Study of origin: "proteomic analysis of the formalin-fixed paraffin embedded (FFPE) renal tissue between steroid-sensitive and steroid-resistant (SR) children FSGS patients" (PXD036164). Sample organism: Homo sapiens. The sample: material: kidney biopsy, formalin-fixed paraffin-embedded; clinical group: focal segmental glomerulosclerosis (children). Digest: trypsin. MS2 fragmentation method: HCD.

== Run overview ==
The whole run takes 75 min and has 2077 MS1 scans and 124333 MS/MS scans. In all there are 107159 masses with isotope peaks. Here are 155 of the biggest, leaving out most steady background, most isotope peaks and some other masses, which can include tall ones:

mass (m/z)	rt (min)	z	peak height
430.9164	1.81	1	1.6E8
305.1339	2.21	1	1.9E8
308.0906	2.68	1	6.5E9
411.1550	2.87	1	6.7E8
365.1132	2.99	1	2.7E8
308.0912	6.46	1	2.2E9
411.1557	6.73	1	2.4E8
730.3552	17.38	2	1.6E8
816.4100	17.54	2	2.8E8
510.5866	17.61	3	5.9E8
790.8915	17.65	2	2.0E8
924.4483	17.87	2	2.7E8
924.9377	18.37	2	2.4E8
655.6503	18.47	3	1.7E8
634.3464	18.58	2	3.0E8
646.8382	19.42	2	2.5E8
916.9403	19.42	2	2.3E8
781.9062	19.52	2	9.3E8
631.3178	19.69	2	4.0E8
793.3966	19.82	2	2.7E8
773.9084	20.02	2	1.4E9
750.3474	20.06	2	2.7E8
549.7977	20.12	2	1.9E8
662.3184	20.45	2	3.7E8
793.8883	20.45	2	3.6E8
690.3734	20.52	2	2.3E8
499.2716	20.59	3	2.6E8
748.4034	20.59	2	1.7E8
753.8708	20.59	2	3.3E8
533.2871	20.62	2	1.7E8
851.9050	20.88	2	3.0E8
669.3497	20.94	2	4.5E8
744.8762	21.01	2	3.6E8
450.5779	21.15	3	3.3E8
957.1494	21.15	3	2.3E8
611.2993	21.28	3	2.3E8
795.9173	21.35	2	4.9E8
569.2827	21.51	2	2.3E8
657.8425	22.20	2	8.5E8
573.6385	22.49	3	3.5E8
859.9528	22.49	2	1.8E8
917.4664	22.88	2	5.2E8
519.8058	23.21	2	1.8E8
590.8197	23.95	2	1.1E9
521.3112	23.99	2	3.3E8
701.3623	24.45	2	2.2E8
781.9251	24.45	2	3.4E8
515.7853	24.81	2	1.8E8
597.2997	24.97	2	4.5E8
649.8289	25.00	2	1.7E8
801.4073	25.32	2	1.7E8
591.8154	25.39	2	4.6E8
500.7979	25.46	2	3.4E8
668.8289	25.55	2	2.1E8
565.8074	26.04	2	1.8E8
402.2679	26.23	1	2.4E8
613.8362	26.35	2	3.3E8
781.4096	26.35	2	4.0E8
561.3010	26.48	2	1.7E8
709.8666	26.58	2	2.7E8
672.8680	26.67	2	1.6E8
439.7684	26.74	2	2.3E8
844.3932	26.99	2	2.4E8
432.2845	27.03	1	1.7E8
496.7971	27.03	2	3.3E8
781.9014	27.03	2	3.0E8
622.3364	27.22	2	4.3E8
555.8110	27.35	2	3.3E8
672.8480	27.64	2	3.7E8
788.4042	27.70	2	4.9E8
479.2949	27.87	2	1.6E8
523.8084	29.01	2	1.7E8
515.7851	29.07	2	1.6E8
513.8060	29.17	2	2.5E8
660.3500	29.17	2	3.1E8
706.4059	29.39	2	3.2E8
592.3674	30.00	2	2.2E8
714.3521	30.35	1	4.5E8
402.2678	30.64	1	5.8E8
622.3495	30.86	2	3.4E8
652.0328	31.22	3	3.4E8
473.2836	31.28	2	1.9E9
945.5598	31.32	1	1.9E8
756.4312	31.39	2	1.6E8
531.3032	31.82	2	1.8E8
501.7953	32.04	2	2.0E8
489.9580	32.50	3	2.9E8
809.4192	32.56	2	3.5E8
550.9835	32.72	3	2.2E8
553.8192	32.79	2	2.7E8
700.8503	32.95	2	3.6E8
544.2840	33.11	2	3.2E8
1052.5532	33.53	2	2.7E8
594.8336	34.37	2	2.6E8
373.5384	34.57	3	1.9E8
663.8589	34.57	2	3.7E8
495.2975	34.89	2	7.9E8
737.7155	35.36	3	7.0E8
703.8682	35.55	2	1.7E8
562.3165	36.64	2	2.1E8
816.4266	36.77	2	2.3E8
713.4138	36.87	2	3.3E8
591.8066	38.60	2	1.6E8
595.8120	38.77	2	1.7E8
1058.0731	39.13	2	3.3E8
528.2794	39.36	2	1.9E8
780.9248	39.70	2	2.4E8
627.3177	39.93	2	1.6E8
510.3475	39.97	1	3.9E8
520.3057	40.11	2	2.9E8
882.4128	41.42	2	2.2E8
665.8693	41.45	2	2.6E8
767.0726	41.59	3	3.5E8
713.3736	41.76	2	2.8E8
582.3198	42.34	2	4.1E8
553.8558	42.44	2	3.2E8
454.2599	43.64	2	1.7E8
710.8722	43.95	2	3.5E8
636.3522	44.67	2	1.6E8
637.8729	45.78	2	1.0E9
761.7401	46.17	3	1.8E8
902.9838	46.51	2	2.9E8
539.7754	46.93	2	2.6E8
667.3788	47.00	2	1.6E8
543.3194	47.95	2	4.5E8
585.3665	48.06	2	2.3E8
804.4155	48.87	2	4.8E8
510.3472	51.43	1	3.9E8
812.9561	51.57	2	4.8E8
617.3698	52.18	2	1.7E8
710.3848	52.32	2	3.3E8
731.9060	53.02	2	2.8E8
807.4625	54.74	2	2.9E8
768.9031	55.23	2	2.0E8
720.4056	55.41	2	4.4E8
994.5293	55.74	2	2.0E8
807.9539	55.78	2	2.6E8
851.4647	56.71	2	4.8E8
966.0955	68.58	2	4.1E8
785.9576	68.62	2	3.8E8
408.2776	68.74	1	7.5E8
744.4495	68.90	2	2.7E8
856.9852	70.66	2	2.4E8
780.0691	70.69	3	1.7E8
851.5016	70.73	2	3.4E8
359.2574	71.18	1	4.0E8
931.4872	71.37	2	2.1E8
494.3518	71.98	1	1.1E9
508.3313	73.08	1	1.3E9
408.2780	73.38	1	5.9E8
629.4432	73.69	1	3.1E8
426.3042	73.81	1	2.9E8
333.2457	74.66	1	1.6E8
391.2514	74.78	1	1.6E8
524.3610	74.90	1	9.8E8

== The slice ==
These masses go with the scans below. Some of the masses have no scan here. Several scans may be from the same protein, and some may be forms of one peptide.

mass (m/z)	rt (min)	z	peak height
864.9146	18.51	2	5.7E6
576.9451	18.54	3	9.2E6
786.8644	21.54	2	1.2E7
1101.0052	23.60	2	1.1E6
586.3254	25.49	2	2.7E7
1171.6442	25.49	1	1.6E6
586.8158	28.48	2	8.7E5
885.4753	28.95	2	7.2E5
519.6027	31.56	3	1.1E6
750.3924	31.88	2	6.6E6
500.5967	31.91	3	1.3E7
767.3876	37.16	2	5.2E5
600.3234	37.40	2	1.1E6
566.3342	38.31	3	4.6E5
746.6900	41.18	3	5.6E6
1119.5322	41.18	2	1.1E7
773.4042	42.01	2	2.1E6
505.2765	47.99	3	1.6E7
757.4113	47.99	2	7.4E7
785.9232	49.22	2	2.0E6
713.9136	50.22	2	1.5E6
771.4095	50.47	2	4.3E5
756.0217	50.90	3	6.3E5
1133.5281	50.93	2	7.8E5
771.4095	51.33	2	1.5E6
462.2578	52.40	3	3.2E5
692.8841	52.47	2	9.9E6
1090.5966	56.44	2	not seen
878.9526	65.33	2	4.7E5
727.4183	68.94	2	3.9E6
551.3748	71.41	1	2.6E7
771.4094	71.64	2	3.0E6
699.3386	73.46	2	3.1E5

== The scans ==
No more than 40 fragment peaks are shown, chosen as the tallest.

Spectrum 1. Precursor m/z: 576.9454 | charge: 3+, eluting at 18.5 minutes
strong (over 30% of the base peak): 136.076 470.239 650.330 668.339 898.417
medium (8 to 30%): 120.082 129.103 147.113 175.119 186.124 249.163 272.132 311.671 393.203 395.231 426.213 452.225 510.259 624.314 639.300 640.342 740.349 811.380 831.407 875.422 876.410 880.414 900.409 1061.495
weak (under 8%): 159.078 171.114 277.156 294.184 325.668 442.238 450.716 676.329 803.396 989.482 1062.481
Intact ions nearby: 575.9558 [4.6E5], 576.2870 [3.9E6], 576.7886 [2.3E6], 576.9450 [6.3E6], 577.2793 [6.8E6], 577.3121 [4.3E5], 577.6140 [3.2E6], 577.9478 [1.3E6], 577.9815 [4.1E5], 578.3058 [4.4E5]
Putative IDs:
1. RDPTPTYSATEDTFK: 99%
From: Low-density lipoprotein receptor-related protein 2 (LRP2, P98164)
Matched peaks: 120.082 = F immonium | 129.103 = y1-H2O | 136.076 = Y immonium | 147.113 = y1 | 159.078 = internal SA | 272.132 = b2 | 277.156 = y2-NH3 | 294.184 = y2 | 325.668 = b6-H2O^2 | 395.231 = y3 | 450.716 = b8-H2O^2 | 452.225 = b4-H2O | 470.239 = b4 | 510.259 = y4 | 639.300 = y5 | 640.342 = a6 | 650.330 = b6-H2O | 668.339 = b6 | 740.349 = y6 | 811.380 = y7 | 831.407 = b7 | 880.414 = y8-H2O | 898.417 = y8 | 989.482 = b9 | 1061.495 = y9

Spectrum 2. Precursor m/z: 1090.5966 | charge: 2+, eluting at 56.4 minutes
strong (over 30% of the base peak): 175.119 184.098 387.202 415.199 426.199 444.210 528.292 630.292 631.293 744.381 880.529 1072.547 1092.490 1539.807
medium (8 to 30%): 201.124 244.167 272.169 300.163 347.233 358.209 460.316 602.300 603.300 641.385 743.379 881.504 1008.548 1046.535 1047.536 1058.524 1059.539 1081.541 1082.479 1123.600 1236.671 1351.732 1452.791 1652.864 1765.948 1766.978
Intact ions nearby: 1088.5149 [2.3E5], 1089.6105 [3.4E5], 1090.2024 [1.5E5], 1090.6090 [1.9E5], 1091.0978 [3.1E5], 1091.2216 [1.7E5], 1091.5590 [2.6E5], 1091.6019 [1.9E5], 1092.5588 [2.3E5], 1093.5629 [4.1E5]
Putative IDs:
1. K[+100.0160]WLISTDLDQPAAIAVNPK: 90%
From: Low-density lipoprotein receptor-related protein 2 (LRP2, P98164)
Matched peaks: 201.124 = a1 | 244.167 = y2 | 358.209 = y3 | 387.202 = a2 | 415.199 = b2 | 528.292 = b3 | 641.385 = y6 | 880.529 = y9 | 1123.600 = y11 | 1236.671 = y12 | 1351.732 = y13 | 1452.791 = y14 | 1539.807 = y15 | 1652.864 = b14 | 1765.948 = y17

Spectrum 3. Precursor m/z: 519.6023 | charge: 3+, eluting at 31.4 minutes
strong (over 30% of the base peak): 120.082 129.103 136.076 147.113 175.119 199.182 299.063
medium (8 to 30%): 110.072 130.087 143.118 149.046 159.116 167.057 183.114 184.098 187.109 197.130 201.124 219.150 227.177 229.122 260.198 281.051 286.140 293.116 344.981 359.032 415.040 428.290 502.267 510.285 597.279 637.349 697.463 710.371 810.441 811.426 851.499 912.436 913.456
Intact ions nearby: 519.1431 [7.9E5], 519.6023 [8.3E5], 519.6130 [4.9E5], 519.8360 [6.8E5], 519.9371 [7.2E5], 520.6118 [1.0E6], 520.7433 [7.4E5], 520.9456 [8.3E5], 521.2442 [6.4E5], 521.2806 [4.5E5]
Putative IDs:
1. LDGLFVSDLNGGH[+57.0215]R: 35%
From: Low-density lipoprotein receptor-related protein 2 (LRP2, P98164), if the peptide is right
Matched peaks: 110.072 = H immonium | 120.082 = F immonium | 175.119 = y1 | 201.124 = a2 | 229.122 = b2 | 286.140 = b3 | 597.279 = y5 | 710.371 = y6 | 912.436 = y8

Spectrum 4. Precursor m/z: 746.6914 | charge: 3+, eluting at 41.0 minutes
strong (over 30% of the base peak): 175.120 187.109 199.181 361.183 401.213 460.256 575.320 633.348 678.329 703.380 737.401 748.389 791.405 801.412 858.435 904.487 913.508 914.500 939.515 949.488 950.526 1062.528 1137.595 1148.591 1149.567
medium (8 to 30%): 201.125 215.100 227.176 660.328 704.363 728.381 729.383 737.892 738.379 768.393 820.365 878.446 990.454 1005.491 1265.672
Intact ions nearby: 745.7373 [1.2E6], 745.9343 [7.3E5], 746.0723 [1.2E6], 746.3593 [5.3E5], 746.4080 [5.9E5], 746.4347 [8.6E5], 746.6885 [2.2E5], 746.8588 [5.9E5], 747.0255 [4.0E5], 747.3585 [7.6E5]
Putative IDs:
1. SGADLNM[+15.9949]DIGVSGFGPETAIDR: 90%
From: Low-density lipoprotein receptor-related protein 2 (LRP2, P98164)
Matched peaks: 175.120 = y1 | 401.213 = y7^2 | 575.320 = y5 | 704.363 = y6 | 801.412 = y7 | 858.435 = y8 | 1005.491 = y9 | 1062.528 = y10 | 1149.567 = y11

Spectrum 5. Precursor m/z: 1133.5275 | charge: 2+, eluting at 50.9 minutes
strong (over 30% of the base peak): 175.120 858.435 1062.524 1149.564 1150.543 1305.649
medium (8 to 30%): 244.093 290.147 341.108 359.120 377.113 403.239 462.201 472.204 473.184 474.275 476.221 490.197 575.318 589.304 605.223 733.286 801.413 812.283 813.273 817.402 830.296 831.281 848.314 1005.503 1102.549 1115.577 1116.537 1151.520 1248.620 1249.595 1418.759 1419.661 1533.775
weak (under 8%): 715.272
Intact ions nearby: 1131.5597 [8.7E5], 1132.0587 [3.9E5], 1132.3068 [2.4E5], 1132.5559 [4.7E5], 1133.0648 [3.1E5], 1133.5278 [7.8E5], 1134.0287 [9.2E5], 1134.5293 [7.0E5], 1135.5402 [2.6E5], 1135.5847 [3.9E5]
Against scan 4, this peptide measures about 27.99 Da heavier. Shared peaks include scan 4's y1, y5, y7, y8, y9, y10 and y11.
Putative IDs:
1. [+27.9949]-SGADLNM[+15.9949]DIGVSGFGPETAIDR: 80%
From: Low-density lipoprotein receptor-related protein 2 (LRP2, P98164), if the peptide is right
Matched peaks: 175.120 = y1 | 244.093 = b3 | 290.147 = y2 | 341.108 = b4-H2O | 359.120 = b4 | 377.113 = internal NM[+15.9949]D | 472.204 = b5 | 474.275 = y4 | 490.197 = internal DLNM[+15.9949] | 575.318 = y5 | 715.272 = b7-H2O | 733.286 = b7 | 801.413 = y7 | 830.296 = b8-H2O | 831.281 = b8-NH3 | 848.314 = b8 | 858.435 = y8 | 1005.503 = y9 | 1062.524 = y10 | 1149.564 = y11 | 1248.620 = y12 | 1305.649 = y13 | 1533.775 = y15

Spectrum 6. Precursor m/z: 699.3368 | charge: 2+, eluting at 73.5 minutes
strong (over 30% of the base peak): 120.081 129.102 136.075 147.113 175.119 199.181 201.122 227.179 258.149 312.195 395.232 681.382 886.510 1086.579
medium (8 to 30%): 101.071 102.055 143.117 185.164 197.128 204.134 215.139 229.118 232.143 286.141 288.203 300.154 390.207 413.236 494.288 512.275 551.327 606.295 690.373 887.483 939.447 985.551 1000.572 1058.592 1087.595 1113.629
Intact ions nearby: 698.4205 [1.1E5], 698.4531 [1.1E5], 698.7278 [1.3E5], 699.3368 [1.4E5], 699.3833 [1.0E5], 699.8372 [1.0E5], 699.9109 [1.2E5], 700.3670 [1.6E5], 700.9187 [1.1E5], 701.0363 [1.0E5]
Putative IDs:
1. [+27.9949]-LGLM[+15.9949]FWTDWGK: 90%
From: Low-density lipoprotein receptor-related protein 2 (LRP2, P98164)
Matched peaks: 120.081 = F immonium | 129.102 = y1-H2O | 147.113 = y1 | 204.134 = y2 | 312.195 = b3 | 390.207 = y3 | 606.295 = b5 | 939.447 = y7

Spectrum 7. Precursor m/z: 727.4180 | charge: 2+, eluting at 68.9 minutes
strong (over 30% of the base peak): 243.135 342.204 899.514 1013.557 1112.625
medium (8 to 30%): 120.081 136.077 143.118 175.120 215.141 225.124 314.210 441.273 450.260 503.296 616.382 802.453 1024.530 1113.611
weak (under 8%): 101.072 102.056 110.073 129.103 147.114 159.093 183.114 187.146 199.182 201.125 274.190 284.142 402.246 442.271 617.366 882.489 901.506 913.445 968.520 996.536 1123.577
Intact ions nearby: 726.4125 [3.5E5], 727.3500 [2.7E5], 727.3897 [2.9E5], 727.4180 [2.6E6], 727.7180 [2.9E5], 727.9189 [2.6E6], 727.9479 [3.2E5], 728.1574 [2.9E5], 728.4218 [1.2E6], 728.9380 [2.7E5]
Putative IDs:
1. [+27.9949]-TLVVNPWLTQVR: 90%
From: Low-density lipoprotein receptor-related protein 2 (LRP2, P98164)
Matched peaks: 101.072 = Q immonium | 102.056 = a1 | 159.093 = W immonium | 175.120 = y1 | 215.141 = a2 | 225.124 = b2-H2O | 243.135 = b2 | 274.190 = y2 | 284.142 = internal PW | 314.210 = a3 | 342.204 = b3 | 402.246 = y3 | 441.273 = b4 | 442.271 = internal LTQV | 450.260 = y7^2 | 503.296 = y4 | 616.382 = y5 | 802.453 = y6 | 882.489 = y7-NH3 | 899.514 = y7 | 996.536 = y8-NH3 | 1013.557 = y8 | 1112.625 = y9

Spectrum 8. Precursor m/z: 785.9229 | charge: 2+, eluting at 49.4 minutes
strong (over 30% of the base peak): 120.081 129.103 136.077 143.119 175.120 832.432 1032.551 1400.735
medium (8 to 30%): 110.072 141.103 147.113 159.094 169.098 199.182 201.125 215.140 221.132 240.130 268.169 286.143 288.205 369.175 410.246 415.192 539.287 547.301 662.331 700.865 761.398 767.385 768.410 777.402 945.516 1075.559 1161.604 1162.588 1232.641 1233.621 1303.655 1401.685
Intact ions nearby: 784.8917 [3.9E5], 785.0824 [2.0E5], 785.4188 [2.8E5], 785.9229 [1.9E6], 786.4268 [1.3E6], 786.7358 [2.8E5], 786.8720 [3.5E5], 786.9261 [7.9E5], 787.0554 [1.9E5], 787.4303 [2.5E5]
Putative IDs:
1. [+57.0215]-LPAAESLAVDWVSR: 80%
From: Low-density lipoprotein receptor-related protein 2 (LRP2, P98164), if the peptide is right
Matched peaks: 141.103 = internal PA-CO | 143.119 = a1 | 159.094 = W immonium | 169.098 = internal PA | 175.120 = y1 | 201.125 = internal SL | 268.169 = b2 | 286.143 = internal AVD | 410.246 = b4 | 539.287 = b5 | 547.301 = y4 | 662.331 = y5 | 700.865 = y13^2 | 761.398 = y6 | 777.402 = precursor-NH3^2 | 832.432 = y7 | 945.516 = y8 | 1032.551 = y9 | 1161.604 = y10 | 1232.641 = y11 | 1303.655 = y12 | 1400.735 = y13

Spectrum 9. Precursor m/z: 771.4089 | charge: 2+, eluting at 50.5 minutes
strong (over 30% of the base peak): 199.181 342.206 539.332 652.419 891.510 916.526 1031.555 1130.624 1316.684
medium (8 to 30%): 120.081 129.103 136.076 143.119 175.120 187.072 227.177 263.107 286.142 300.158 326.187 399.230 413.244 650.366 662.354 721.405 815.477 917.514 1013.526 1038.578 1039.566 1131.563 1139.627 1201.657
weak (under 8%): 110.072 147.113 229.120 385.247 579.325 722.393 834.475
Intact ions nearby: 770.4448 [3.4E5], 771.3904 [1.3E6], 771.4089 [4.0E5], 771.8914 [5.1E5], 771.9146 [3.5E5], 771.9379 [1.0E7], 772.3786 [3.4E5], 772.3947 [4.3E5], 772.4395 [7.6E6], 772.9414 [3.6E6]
Putative IDs: no confident match

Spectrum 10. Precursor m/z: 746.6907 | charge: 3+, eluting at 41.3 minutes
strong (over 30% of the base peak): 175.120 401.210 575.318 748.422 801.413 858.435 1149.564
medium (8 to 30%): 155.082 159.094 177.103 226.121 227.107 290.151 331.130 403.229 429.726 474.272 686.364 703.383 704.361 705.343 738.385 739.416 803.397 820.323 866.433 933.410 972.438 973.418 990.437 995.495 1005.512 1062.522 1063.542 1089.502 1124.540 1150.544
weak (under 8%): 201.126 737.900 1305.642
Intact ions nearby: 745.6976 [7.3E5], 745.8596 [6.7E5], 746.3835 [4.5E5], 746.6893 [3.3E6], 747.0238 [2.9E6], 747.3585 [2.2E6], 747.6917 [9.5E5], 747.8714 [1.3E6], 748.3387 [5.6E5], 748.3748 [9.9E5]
The same precursor as scan 4 and at about the same time. Shared peaks include that scan's y5, y6, y7, y7^2, y8, y9, y10 and y11.
Putative IDs:
1. SGADLNM[+15.9949]DIGVSGFGPETAIDR: 99%
From: Low-density lipoprotein receptor-related protein 2 (LRP2, P98164)
Matched peaks: 155.082 = internal GP | 175.120 = y1 | 227.107 = internal PE | 290.151 = y2 | 331.130 = b4 | 401.210 = y7^2 | 403.229 = y3 | 429.726 = y8^2 | 474.272 = y4 | 575.318 = y5 | 686.364 = y6-H2O | 704.361 = y6 | 801.413 = y7 | 820.323 = b8 | 858.435 = y8 | 933.410 = b9 | 972.438 = b10-H2O | 973.418 = b10-NH3 | 990.437 = b10 | 1005.512 = y9 | 1062.522 = y10 | 1089.502 = b11 | 1149.564 = y11 | 1305.642 = y13

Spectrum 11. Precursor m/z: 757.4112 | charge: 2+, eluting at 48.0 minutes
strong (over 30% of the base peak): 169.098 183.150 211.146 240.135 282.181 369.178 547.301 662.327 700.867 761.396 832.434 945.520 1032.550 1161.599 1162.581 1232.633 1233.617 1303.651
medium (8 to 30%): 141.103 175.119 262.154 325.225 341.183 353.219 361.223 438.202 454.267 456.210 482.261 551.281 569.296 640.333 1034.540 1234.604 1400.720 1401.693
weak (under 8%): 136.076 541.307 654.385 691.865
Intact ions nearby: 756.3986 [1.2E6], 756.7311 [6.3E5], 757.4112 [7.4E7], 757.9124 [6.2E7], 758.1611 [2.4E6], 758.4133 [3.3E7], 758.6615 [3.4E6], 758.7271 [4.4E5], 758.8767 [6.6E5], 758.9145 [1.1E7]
Putative IDs:
1. LPAAESLAVDWVSR: 99%
From: Low-density lipoprotein receptor-related protein 2 (LRP2, P98164)
Matched peaks: 141.103 = internal PA-CO | 169.098 = internal PA | 175.119 = y1 | 183.150 = a2 | 211.146 = b2 | 240.135 = internal PAA | 262.154 = y2 | 282.181 = b3 | 325.225 = a4 | 353.219 = b4 | 361.223 = y3 | 369.178 = internal PAAE | 454.267 = a5 | 456.210 = internal PAAES | 482.261 = b5 | 547.301 = y4 | 551.281 = b6-H2O | 569.296 = b6 | 662.327 = y5 | 691.865 = y13-H2O^2 | 700.867 = y13^2 | 761.396 = y6 | 832.434 = y7 | 945.520 = y8 | 1032.550 = y9 | 1161.599 = y10 | 1232.633 = y11 | 1303.651 = y12 | 1400.720 = y13

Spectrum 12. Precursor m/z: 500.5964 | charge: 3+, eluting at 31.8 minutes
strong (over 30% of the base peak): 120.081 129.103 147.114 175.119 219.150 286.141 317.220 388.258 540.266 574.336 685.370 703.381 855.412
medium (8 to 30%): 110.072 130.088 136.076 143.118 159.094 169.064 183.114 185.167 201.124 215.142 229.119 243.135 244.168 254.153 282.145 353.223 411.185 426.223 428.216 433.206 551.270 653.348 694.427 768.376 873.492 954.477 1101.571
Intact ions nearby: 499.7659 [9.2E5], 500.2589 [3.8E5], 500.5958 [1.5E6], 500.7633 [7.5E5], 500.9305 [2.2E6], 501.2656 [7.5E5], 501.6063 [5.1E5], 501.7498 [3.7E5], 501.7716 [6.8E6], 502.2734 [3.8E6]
Putative IDs:
1. LDGLFVSDLNGGHR: 99%
From: Low-density lipoprotein receptor-related protein 2 (LRP2, P98164)
Matched peaks: 110.072 = H immonium | 120.081 = F immonium | 175.119 = y1 | 201.124 = a2 | 229.119 = b2 | 286.141 = b3 | 426.223 = y4 | 433.206 = internal DGLF | 540.266 = y5 | 653.348 = y6 | 768.376 = y7 | 855.412 = y8 | 954.477 = y9

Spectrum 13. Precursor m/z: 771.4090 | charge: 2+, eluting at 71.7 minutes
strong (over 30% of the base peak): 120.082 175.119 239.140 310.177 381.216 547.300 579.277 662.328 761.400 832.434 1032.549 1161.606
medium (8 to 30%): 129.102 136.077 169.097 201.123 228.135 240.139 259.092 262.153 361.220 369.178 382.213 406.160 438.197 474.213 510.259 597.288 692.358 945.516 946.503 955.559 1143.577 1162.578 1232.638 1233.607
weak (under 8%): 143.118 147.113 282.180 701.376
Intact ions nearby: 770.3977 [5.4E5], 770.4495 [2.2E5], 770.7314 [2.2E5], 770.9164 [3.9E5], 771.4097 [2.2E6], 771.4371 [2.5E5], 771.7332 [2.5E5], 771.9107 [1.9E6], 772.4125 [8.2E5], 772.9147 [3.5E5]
Against scan 11, the neutral mass is about 28.00 Da heavier. Recurring here: that scan's y4, y5, y6, y7, y8, y9, y10 and y11. Shifted by that mass: scan 11's b2 to 239.140, b3 to 310.177, b4 to 381.216, b5 to 510.259, b6 to 597.288.
Putative IDs:
1. [+27.9949]-LPAAESLAVDWVSR: 90%
From: Low-density lipoprotein receptor-related protein 2 (LRP2, P98164)
Matched peaks: 169.097 = internal PA | 175.119 = y1 | 201.123 = internal SL | 239.140 = b2 | 262.153 = y2 | 282.180 = a3 | 310.177 = b3 | 361.220 = y3 | 369.178 = internal PAAE | 381.216 = b4 | 510.259 = b5 | 547.300 = y4 | 579.277 = b6-H2O | 597.288 = b6 | 662.328 = y5 | 692.358 = b7-H2O | 761.400 = y6 | 832.434 = y7 | 945.516 = y8 | 1032.549 = y9 | 1143.577 = y10-H2O | 1161.606 = y10 | 1232.638 = y11

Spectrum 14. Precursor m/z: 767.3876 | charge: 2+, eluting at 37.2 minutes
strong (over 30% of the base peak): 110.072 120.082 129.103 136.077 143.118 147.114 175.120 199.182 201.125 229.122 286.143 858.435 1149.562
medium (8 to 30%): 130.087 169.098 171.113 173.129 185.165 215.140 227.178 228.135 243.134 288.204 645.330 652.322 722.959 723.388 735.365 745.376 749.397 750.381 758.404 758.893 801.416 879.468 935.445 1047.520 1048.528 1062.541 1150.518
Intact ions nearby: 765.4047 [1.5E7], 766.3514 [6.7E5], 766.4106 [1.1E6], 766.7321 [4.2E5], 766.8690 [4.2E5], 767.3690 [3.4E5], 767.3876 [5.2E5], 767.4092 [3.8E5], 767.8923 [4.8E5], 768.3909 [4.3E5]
Against scan 10, this peptide measures about 704.29 Da lighter. Recurring here: scan 10's y1, y7, y8, y10 and y11. Shifted by that mass: that scan's b9 to 229.122 (b2 here), b10 to 286.143 (b3 here).
Putative IDs:
1. DIGVSGFGPETAIDR: 99%
From: Low-density lipoprotein receptor-related protein 2 (LRP2, P98164)
Matched peaks: 120.082 = F immonium | 175.120 = y1 | 201.125 = a2 | 229.122 = b2 | 286.143 = b3 | 801.416 = y7 | 858.435 = y8 | 1062.541 = y10 | 1149.562 = y11

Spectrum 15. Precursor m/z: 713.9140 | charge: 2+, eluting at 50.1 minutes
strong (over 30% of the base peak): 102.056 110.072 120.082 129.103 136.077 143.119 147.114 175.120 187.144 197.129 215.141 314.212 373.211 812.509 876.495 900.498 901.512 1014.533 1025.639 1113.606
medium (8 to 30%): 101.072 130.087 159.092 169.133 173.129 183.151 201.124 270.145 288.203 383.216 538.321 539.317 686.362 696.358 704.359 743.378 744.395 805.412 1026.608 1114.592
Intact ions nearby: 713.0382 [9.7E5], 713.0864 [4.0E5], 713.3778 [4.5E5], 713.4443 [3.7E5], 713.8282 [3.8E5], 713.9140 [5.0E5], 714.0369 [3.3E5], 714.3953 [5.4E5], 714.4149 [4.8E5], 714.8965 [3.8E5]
Putative IDs:
1. TLVVNPWLTQ[+0.9840]VR: 75%
From: Low-density lipoprotein receptor-related protein 2 (LRP2, P98164), if the peptide is right
Matched peaks: 159.092 = W immonium | 175.120 = y1 | 187.144 = a2 | 197.129 = b2-H2O | 215.141 = b2 | 314.212 = b3 | 900.498 = y7 | 1014.533 = y8 | 1113.606 = y9

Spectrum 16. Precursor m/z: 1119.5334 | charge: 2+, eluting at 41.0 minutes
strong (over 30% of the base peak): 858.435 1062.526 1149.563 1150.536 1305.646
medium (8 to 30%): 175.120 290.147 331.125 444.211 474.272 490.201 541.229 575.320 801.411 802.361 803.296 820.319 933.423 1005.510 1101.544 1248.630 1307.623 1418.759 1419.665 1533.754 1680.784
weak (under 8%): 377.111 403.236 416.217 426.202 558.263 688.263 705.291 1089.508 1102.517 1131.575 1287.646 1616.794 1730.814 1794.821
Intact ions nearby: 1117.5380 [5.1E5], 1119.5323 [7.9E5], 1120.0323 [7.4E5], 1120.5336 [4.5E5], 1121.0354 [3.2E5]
The same neutral mass as scan 4, in a different charge state and at about the same time. Recurring here: scan 4's y1, y5, y7, y8, y9, y10 and y11.
Putative IDs:
1. SGADLNM[+15.9949]DIGVSGFGPETAIDR: 99%
From: Low-density lipoprotein receptor-related protein 2 (LRP2, P98164)
Matched peaks: 175.120 = y1 | 290.147 = y2 | 331.125 = b4 | 403.236 = y3 | 416.217 = a5 | 426.202 = b5-H2O | 444.211 = b5 | 474.272 = y4 | 490.201 = internal DLNM[+15.9949] | 541.229 = b6-NH3 | 558.263 = b6 | 575.320 = y5 | 688.263 = b7-NH3 | 705.291 = b7 | 801.411 = y7 | 803.296 = b8-NH3 | 820.319 = b8 | 858.435 = y8 | 1005.510 = y9 | 1062.526 = y10 | 1089.508 = b11 | 1149.563 = y11 | 1248.630 = y12 | 1287.646 = y13-H2O | 1305.646 = y13 | 1418.759 = y14 | 1533.754 = y15 | 1616.794 = y16-CH4SO | 1680.784 = y16 | 1794.821 = y17

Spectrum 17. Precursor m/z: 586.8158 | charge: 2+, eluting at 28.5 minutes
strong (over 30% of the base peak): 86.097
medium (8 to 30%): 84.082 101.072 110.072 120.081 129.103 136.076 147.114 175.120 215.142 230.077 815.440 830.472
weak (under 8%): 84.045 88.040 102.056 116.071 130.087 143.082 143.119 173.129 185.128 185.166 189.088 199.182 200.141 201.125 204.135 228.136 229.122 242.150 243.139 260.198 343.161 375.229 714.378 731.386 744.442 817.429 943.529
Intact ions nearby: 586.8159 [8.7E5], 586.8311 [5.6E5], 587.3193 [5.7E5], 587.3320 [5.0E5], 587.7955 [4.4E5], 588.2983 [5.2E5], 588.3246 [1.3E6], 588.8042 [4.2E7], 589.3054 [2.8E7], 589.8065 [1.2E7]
Putative IDs:
1. NN[+0.9840]LVQEVDLK: 55%
2. N[+0.9840]NLVQEVDLK: 45%
Localization is not certain.
From: Low-density lipoprotein receptor-related protein 2 (LRP2, P98164)
Matched peaks for the first candidate: 84.045 = E-H2O immonium | 84.082 = K-NH3 immonium | 86.097 = L/I immonium | 88.040 = D immonium | 101.072 = Q immonium | 102.056 = E immonium | 129.103 = y1-H2O | 130.087 = y1-NH3 | 147.114 = y1 | 200.141 = internal VQ-CO | 228.136 = internal VQ | 230.077 = b2 | 260.198 = y2 | 343.161 = b3 | 375.229 = y3 | 714.378 = y6-NH3 | 731.386 = y6 | 830.472 = y7 | 943.529 = y8

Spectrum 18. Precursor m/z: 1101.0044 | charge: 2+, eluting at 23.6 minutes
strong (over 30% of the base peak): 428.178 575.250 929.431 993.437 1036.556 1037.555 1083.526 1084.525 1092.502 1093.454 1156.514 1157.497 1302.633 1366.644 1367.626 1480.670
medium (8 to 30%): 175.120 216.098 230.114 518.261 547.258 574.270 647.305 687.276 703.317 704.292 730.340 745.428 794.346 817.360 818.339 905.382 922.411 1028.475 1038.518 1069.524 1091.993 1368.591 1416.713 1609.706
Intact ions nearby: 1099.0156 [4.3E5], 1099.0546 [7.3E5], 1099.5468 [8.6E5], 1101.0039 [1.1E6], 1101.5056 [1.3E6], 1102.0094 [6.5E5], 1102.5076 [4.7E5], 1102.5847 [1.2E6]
Putative IDs:
1. QTTNFENPIYAQM[+15.9949]ENEQK: 99%
From: Low-density lipoprotein receptor-related protein 2 (LRP2, P98164)
Matched peaks: 216.098 = internal TN | 230.114 = b2 | 428.178 = b4-NH3 | 518.261 = y4 | 574.270 = b5-H2O | 575.250 = b5-NH3 | 647.305 = y5 | 703.317 = b6-H2O | 704.292 = b6-NH3 | 730.340 = y6-CH4SO | 794.346 = y6 | 817.360 = b7-H2O | 818.339 = b7-NH3 | 905.382 = y7-NH3 | 922.411 = y7 | 993.437 = y8 | 1028.475 = b9-NH3 | 1091.993 = precursor-H2O^2 | 1092.502 = precursor-NH3^2 | 1156.514 = y9 | 1366.644 = y11 | 1480.670 = y12 | 1609.706 = y13

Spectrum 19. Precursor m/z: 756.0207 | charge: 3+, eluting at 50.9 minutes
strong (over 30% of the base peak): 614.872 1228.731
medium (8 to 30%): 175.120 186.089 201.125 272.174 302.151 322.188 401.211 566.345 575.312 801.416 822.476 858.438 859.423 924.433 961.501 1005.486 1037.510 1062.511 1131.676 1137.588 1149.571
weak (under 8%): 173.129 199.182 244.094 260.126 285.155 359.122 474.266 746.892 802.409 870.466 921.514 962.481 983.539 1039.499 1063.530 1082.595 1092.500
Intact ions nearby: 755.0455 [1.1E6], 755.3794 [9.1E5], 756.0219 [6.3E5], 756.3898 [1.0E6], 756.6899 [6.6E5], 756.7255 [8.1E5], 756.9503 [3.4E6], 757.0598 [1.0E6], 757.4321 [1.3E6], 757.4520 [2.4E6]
Putative IDs:
1. [+27.9949]-SGADLNM[+15.9949]DIGVSGFGPETAIDR: 35%
From: Low-density lipoprotein receptor-related protein 2 (LRP2, P98164), if the peptide is right
Matched peaks: 175.120 = y1 | 244.094 = b3 | 302.151 = internal FGP | 359.122 = b4 | 401.211 = y7^2 | 474.266 = y4 | 575.312 = y5 | 801.416 = y7 | 858.438 = y8 | 1005.486 = y9 | 1062.511 = y10 | 1149.571 = y11

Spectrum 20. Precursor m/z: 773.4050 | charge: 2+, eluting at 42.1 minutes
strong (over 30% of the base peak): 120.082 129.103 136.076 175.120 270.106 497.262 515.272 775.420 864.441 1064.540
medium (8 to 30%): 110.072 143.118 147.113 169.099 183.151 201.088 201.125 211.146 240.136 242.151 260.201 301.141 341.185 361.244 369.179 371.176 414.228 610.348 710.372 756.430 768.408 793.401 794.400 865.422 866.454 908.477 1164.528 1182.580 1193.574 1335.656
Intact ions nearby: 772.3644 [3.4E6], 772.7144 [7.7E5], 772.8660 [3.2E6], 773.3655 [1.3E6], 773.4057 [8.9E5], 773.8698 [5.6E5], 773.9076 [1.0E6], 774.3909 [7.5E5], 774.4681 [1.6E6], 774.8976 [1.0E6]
Putative IDs:
1. LPAAESLAVDW[+31.9898]VSR: 30%
From: Low-density lipoprotein receptor-related protein 2 (LRP2, P98164), if the peptide is right
Matched peaks: 175.120 = y1 | 183.151 = a2 | 211.146 = b2 | 1064.540 = y9 | 1193.574 = y10 | 1335.656 = y12

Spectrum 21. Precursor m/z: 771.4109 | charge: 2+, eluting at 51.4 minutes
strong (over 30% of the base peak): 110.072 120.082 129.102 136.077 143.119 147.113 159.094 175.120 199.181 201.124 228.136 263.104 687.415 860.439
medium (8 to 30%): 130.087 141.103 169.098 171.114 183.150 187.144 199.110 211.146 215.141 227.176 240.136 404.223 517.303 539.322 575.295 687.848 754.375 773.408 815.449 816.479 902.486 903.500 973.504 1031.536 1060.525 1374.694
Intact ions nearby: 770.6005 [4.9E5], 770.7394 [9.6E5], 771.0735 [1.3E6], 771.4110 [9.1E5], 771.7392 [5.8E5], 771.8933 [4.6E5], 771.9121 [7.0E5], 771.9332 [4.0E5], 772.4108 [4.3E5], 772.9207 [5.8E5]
Putative IDs:
1. LPAAESLAVDWVS[+27.9949]R: 40%
From: Low-density lipoprotein receptor-related protein 2 (LRP2, P98164), if the peptide is right
Matched peaks: 159.094 = W immonium | 175.120 = y1 | 183.150 = a2 | 211.146 = b2 | 240.136 = internal PAA | 575.295 = y4 | 860.439 = y7 | 973.504 = y8 | 1060.525 = y9

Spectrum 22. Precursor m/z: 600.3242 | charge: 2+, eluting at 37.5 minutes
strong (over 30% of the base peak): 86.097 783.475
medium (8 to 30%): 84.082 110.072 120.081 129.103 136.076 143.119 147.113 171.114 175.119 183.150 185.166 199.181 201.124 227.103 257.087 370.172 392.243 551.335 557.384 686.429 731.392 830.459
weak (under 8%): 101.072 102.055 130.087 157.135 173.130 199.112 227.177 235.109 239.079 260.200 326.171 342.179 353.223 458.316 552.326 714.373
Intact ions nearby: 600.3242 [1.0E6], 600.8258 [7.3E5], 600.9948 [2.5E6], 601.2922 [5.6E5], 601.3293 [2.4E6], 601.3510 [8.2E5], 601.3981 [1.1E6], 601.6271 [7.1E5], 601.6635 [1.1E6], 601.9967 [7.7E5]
Putative IDs:
1. [+27.9949]-NNLVQEVDLK: 85%
From: Low-density lipoprotein receptor-related protein 2 (LRP2, P98164)
Matched peaks: 84.082 = K-NH3 immonium | 86.097 = L/I immonium | 101.072 = Q immonium | 102.055 = E immonium | 129.103 = y1-H2O | 130.087 = y1-NH3 | 147.113 = y1 | 239.079 = b2-H2O | 257.087 = b2 | 260.200 = y2 | 342.179 = a3 | 370.172 = b3 | 714.373 = y6-NH3 | 731.392 = y6 | 830.459 = y7

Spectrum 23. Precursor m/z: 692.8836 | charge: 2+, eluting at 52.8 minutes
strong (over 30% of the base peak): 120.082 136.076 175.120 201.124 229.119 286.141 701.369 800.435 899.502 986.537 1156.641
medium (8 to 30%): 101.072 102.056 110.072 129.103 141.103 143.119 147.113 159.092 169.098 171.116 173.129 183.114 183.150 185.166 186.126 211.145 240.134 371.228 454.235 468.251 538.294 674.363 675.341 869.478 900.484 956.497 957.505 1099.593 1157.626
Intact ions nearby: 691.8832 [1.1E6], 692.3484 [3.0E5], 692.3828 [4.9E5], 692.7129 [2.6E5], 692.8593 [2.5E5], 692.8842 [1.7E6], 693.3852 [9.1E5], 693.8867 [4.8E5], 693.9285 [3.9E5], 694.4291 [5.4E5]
Putative IDs:
1. DIGLSVVYYTVR: 99%
From: Low-density lipoprotein receptor-related protein 2 (LRP2, P98164)
Matched peaks: 136.076 = Y immonium | 175.120 = y1 | 201.124 = a2 | 229.119 = b2 | 286.141 = b3 | 371.228 = internal IGLS | 468.251 = b5-H2O | 538.294 = y4 | 701.369 = y5 | 800.435 = y6 | 899.502 = y7 | 986.537 = y8 | 1156.641 = y10

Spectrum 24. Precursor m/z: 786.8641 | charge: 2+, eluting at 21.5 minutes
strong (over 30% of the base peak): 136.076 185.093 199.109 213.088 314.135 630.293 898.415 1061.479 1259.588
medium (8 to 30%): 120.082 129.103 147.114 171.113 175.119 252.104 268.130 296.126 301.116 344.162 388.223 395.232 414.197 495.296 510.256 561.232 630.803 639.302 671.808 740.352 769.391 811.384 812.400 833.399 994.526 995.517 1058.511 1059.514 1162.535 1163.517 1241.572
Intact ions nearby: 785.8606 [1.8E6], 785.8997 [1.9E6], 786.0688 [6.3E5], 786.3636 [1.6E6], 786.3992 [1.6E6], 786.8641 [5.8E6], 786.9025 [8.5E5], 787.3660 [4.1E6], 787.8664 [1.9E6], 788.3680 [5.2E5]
Compared with scan 1, the neutral mass is about 156.10 Da lighter. The peaks in common include that scan's y1, y3, y4, y5, y6, y7, y8 and y9. Moved by the same mass: scan 1's b4 to 314.135 (b3 here).
Putative IDs:
1. DPTPTYSATEDTFK: 99%
From: Low-density lipoprotein receptor-related protein 2 (LRP2, P98164)
Matched peaks: 120.082 = F immonium | 129.103 = y1-H2O | 136.076 = Y immonium | 147.114 = y1 | 171.113 = internal PT-CO | 185.093 = a2 | 199.109 = internal PT | 213.088 = b2 | 296.126 = b3-H2O | 314.135 = b3 | 395.232 = y3 | 510.256 = y4 | 630.293 = y11^2 | 639.302 = y5 | 671.808 = y12-H2O^2 | 740.352 = y6 | 811.384 = y7 | 898.415 = y8 | 1061.479 = y9 | 1162.535 = y10 | 1241.572 = y11-H2O | 1259.588 = y11

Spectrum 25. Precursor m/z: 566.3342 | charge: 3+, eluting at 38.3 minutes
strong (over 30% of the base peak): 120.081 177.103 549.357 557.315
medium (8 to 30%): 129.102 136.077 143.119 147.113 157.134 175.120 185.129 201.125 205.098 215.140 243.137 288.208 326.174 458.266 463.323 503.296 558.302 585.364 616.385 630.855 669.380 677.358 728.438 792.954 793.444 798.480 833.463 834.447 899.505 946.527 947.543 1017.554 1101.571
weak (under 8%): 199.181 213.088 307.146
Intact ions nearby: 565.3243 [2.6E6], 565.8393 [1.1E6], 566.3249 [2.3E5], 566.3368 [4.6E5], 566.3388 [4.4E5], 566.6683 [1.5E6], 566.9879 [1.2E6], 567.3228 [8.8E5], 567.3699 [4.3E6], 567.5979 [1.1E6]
Putative IDs:
1. EK[+14.0157]TLVVNPWLTQVR: 30%
2. E[+14.0157]KTLVVNPWLTQVR: 10%
Localization is not certain.
From: Low-density lipoprotein receptor-related protein 2 (LRP2, P98164), if the peptide is right
Matched peaks for the first candidate: 175.120 = y1 | 503.296 = y4 | 585.364 = b5 | 616.385 = y5 | 798.480 = b7 | 899.505 = y7

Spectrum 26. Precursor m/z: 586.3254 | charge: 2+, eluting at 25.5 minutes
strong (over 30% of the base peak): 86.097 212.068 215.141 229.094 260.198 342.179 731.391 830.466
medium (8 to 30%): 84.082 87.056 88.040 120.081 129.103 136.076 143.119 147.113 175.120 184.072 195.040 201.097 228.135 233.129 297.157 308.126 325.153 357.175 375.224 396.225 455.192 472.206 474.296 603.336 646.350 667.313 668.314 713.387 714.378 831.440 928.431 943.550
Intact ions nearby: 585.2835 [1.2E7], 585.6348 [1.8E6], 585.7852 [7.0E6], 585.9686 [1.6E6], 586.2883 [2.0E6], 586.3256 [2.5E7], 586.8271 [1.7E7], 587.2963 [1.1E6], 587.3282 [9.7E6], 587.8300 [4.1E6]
Relative to scan 22, the neutral mass is about 28.00 Da lighter. Recurring here: scan 22's y1, y2, y6 and y7. Shifted by that mass: scan 22's b2 to 229.094, b3 to 342.179.
Putative IDs:
1. NNLVQEVDLK: 99%
From: Low-density lipoprotein receptor-related protein 2 (LRP2, P98164)
Matched peaks: 84.082 = K-NH3 immonium | 86.097 = L/I immonium | 87.056 = a1 | 88.040 = D immonium | 129.103 = y1-H2O | 147.113 = y1 | 201.097 = a2 | 212.068 = b2-NH3 | 228.135 = internal NL | 229.094 = b2 | 260.198 = y2 | 325.153 = b3-NH3 | 342.179 = b3 | 357.175 = internal VQE | 375.224 = y3 | 472.206 = internal QEVD | 474.296 = y4 | 603.336 = y5 | 713.387 = y6-H2O | 714.378 = y6-NH3 | 731.391 = y6 | 830.466 = y7 | 943.550 = y8

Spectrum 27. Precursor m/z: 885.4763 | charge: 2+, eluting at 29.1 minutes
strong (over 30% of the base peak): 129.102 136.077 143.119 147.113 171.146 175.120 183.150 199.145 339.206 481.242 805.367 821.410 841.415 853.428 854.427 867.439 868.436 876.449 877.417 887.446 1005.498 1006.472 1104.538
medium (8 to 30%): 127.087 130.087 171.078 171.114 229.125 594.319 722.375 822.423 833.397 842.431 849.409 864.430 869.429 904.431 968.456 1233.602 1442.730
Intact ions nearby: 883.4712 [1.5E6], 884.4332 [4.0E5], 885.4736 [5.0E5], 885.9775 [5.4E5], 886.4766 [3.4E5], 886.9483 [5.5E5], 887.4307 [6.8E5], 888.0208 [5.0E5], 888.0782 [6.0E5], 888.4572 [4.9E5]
Putative IDs:
1. VVQPIQ[+0.9840]VTVSENVDNK: 85%
2. VVQ[+0.9840]PIQVTVSENVDNK: 10%
Localization is not certain.
From: Low-density lipoprotein receptor-related protein 2 (LRP2, P98164)
Matched peaks for the first candidate: 129.102 = y1-H2O | 130.087 = y1-NH3 | 147.113 = y1 | 171.146 = a2 | 199.145 = b2 | 339.206 = internal QPI | 722.375 = y13^2 | 805.367 = y7 | 876.449 = precursor-H2O^2 | 904.431 = y8 | 1005.498 = y9 | 1104.538 = y10 | 1233.602 = y11

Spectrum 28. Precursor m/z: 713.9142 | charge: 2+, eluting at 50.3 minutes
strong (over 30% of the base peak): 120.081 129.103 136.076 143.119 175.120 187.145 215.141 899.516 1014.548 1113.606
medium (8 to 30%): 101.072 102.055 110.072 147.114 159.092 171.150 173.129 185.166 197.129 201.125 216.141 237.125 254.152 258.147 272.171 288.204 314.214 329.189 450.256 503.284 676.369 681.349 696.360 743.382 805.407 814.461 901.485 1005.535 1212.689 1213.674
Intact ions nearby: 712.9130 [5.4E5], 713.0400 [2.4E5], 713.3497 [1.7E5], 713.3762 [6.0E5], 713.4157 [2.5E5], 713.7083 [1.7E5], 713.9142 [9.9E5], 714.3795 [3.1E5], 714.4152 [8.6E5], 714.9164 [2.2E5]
Relative to scan 7, the neutral mass is about 27.01 Da lighter. The peaks in common include scan 7's y1, y4, y7 and y7^2.
Putative IDs:
1. TLVVN[+0.9840]PWLTQVR: 99%
From: Low-density lipoprotein receptor-related protein 2 (LRP2, P98164)
Matched peaks: 101.072 = Q immonium | 159.092 = W immonium | 175.120 = y1 | 187.145 = a2 | 197.129 = b2-H2O | 215.141 = b2 | 314.214 = b3 | 450.256 = y7^2 | 503.284 = y4 | 899.516 = y7 | 1014.548 = y8 | 1113.606 = y9 | 1212.689 = y10

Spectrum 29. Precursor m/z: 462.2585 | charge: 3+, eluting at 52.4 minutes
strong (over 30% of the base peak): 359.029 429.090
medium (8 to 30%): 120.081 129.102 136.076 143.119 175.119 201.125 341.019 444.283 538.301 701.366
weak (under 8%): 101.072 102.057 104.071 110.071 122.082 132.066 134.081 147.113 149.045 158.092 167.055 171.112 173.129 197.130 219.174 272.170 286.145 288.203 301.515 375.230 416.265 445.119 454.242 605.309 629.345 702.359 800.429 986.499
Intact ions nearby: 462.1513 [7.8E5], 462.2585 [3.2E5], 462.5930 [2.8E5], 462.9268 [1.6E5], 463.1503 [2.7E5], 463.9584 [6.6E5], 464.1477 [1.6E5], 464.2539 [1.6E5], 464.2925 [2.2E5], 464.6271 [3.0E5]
Same neutral mass as scan 23, in a different charge state and at about the same time. Shared peaks include scan 23's b3, y1, y4, y5 and y6.
Putative IDs:
1. DIGLSVVYYTVR: 99%
From: Low-density lipoprotein receptor-related protein 2 (LRP2, P98164)
Matched peaks: 136.076 = Y immonium | 158.092 = y1-NH3 | 175.119 = y1 | 201.125 = a2 | 286.145 = b3 | 375.230 = y3 | 538.301 = y4 | 701.366 = y5 | 800.429 = y6

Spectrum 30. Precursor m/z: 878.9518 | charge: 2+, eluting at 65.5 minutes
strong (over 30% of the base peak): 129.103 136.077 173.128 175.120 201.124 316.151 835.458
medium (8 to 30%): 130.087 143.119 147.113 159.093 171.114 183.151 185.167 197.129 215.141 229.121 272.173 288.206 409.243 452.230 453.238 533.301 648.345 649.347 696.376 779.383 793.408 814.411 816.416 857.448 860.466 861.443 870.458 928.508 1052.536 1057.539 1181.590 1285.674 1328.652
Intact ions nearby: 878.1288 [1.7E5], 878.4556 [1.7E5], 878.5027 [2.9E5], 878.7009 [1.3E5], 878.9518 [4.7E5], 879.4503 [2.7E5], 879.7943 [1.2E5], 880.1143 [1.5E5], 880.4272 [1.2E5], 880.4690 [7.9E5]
Putative IDs:
1. SLDIFEDQLYWISK: 99%
From: Low-density lipoprotein receptor-related protein 2 (LRP2, P98164)
Matched peaks: 129.103 = y1-H2O | 130.087 = y1-NH3 | 136.077 = Y immonium | 147.113 = y1 | 159.093 = W immonium | 173.128 = a2 | 201.124 = b2 | 316.151 = b3 | 533.301 = y4 | 696.376 = y5 | 1052.536 = y8 | 1181.590 = y9 | 1328.652 = y10

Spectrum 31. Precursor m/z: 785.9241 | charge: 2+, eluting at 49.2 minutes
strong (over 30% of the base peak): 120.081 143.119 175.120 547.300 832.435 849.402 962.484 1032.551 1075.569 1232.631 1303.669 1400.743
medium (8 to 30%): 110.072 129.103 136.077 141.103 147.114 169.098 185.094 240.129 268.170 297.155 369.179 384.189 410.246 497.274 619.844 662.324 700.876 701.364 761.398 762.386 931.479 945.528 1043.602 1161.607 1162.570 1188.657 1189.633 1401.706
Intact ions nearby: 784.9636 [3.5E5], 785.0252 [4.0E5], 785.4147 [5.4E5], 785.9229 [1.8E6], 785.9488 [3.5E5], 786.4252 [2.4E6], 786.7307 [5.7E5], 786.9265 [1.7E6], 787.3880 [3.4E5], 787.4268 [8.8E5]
Compared with scan 11, this peptide measures about 57.03 Da heavier. Recurring here: that scan's y5, y6, y7, y8, y9, y10, y11 and y12. Moved by the same mass: scan 11's b2 to 268.170, b4 to 410.246.
Putative IDs:
1. [+57.0215]-LPAAESLAVDWVSR: 65%
From: Low-density lipoprotein receptor-related protein 2 (LRP2, P98164), if the peptide is right
Matched peaks: 141.103 = internal PA-CO | 143.119 = a1 | 169.098 = internal PA | 175.120 = y1 | 268.170 = b2 | 369.179 = internal PAAE | 410.246 = b4 | 547.300 = y4 | 662.324 = y5 | 761.398 = y6 | 832.435 = y7 | 945.528 = y8 | 1032.551 = y9 | 1161.607 = y10 | 1232.631 = y11 | 1303.669 = y12

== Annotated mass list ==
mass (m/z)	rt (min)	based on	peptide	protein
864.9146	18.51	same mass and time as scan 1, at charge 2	RDPTPTYSATEDTFK	LRP2
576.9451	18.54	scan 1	RDPTPTYSATEDTFK	LRP2
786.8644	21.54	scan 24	DPTPTYSATEDTFK	LRP2
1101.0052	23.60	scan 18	QTTNFENPIYAQM[+15.9949]ENEQK	LRP2
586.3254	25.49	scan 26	NNLVQEVDLK	LRP2
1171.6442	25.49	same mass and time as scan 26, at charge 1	NNLVQEVDLK	LRP2
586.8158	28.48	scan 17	NN[+0.9840]LVQEVDLK (site uncertain)	LRP2
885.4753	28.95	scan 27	VVQPIQ[+0.9840]VTVSENVDNK (site uncertain)	LRP2
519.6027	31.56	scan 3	LDGLFVSDLNGGH[+57.0215]R (only a guess)	LRP2, if the peptide is right
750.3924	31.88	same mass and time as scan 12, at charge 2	LDGLFVSDLNGGHR	LRP2
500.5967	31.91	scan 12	LDGLFVSDLNGGHR	LRP2
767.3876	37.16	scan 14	DIGVSGFGPETAIDR	LRP2
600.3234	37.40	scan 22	[+27.9949]-NNLVQEVDLK	LRP2
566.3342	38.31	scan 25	EK[+14.0157]TLVVNPWLTQVR (only a guess)	LRP2, if the peptide is right
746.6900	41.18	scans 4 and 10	SGADLNM[+15.9949]DIGVSGFGPETAIDR	LRP2
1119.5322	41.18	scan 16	SGADLNM[+15.9949]DIGVSGFGPETAIDR	LRP2
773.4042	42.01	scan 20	LPAAESLAVDW[+31.9898]VSR (only a guess)	LRP2, if the peptide is right
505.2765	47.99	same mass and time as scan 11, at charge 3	LPAAESLAVDWVSR	LRP2
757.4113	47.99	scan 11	LPAAESLAVDWVSR	LRP2
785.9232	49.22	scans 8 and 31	[+57.0215]-LPAAESLAVDWVSR (uncertain)	LRP2, if the peptide is right
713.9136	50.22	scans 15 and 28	TLVVN[+0.9840]PWLTQVR	LRP2
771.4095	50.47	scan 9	unassigned	-
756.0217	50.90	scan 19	[+27.9949]-SGADLNM[+15.9949]DIGVSGFGPETAIDR (only a guess)	LRP2, if the peptide is right
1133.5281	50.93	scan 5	[+27.9949]-SGADLNM[+15.9949]DIGVSGFGPETAIDR (uncertain)	LRP2, if the peptide is right
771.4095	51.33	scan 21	LPAAESLAVDWVS[+27.9949]R (only a guess)	LRP2, if the peptide is right
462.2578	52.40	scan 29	DIGLSVVYYTVR	LRP2
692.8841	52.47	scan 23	DIGLSVVYYTVR	LRP2
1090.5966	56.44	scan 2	K[+100.0160]WLISTDLDQPAAIAVNPK	LRP2
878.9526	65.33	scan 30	SLDIFEDQLYWISK	LRP2
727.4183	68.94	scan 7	[+27.9949]-TLVVNPWLTQVR	LRP2
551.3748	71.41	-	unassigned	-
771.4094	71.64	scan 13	[+27.9949]-LPAAESLAVDWVSR	LRP2
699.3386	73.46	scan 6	[+27.9949]-LGLM[+15.9949]FWTDWGK	LRP2

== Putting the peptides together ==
- Scans 1, 2, 4, 6, 7, 10, 11, 12, 13, 14, 16, 17, 18, 22, 23, 24, 26, 27, 28, 29 and 30: 14 peptides of Low-density lipoprotein receptor-related protein 2 (LRP2, P98164). These scans cover residues 3269-3282, 3291-3304, 4095-4106, 4128-4137, 4177-4206, 4276-4289, 4308-4319, 4481-4502, 4535-4550, 4589-4606 and 4629-4643 of its 4655 residues. Scans 3, 5, 8, 15, 19, 20, 21, 25 and 31 may belong here too.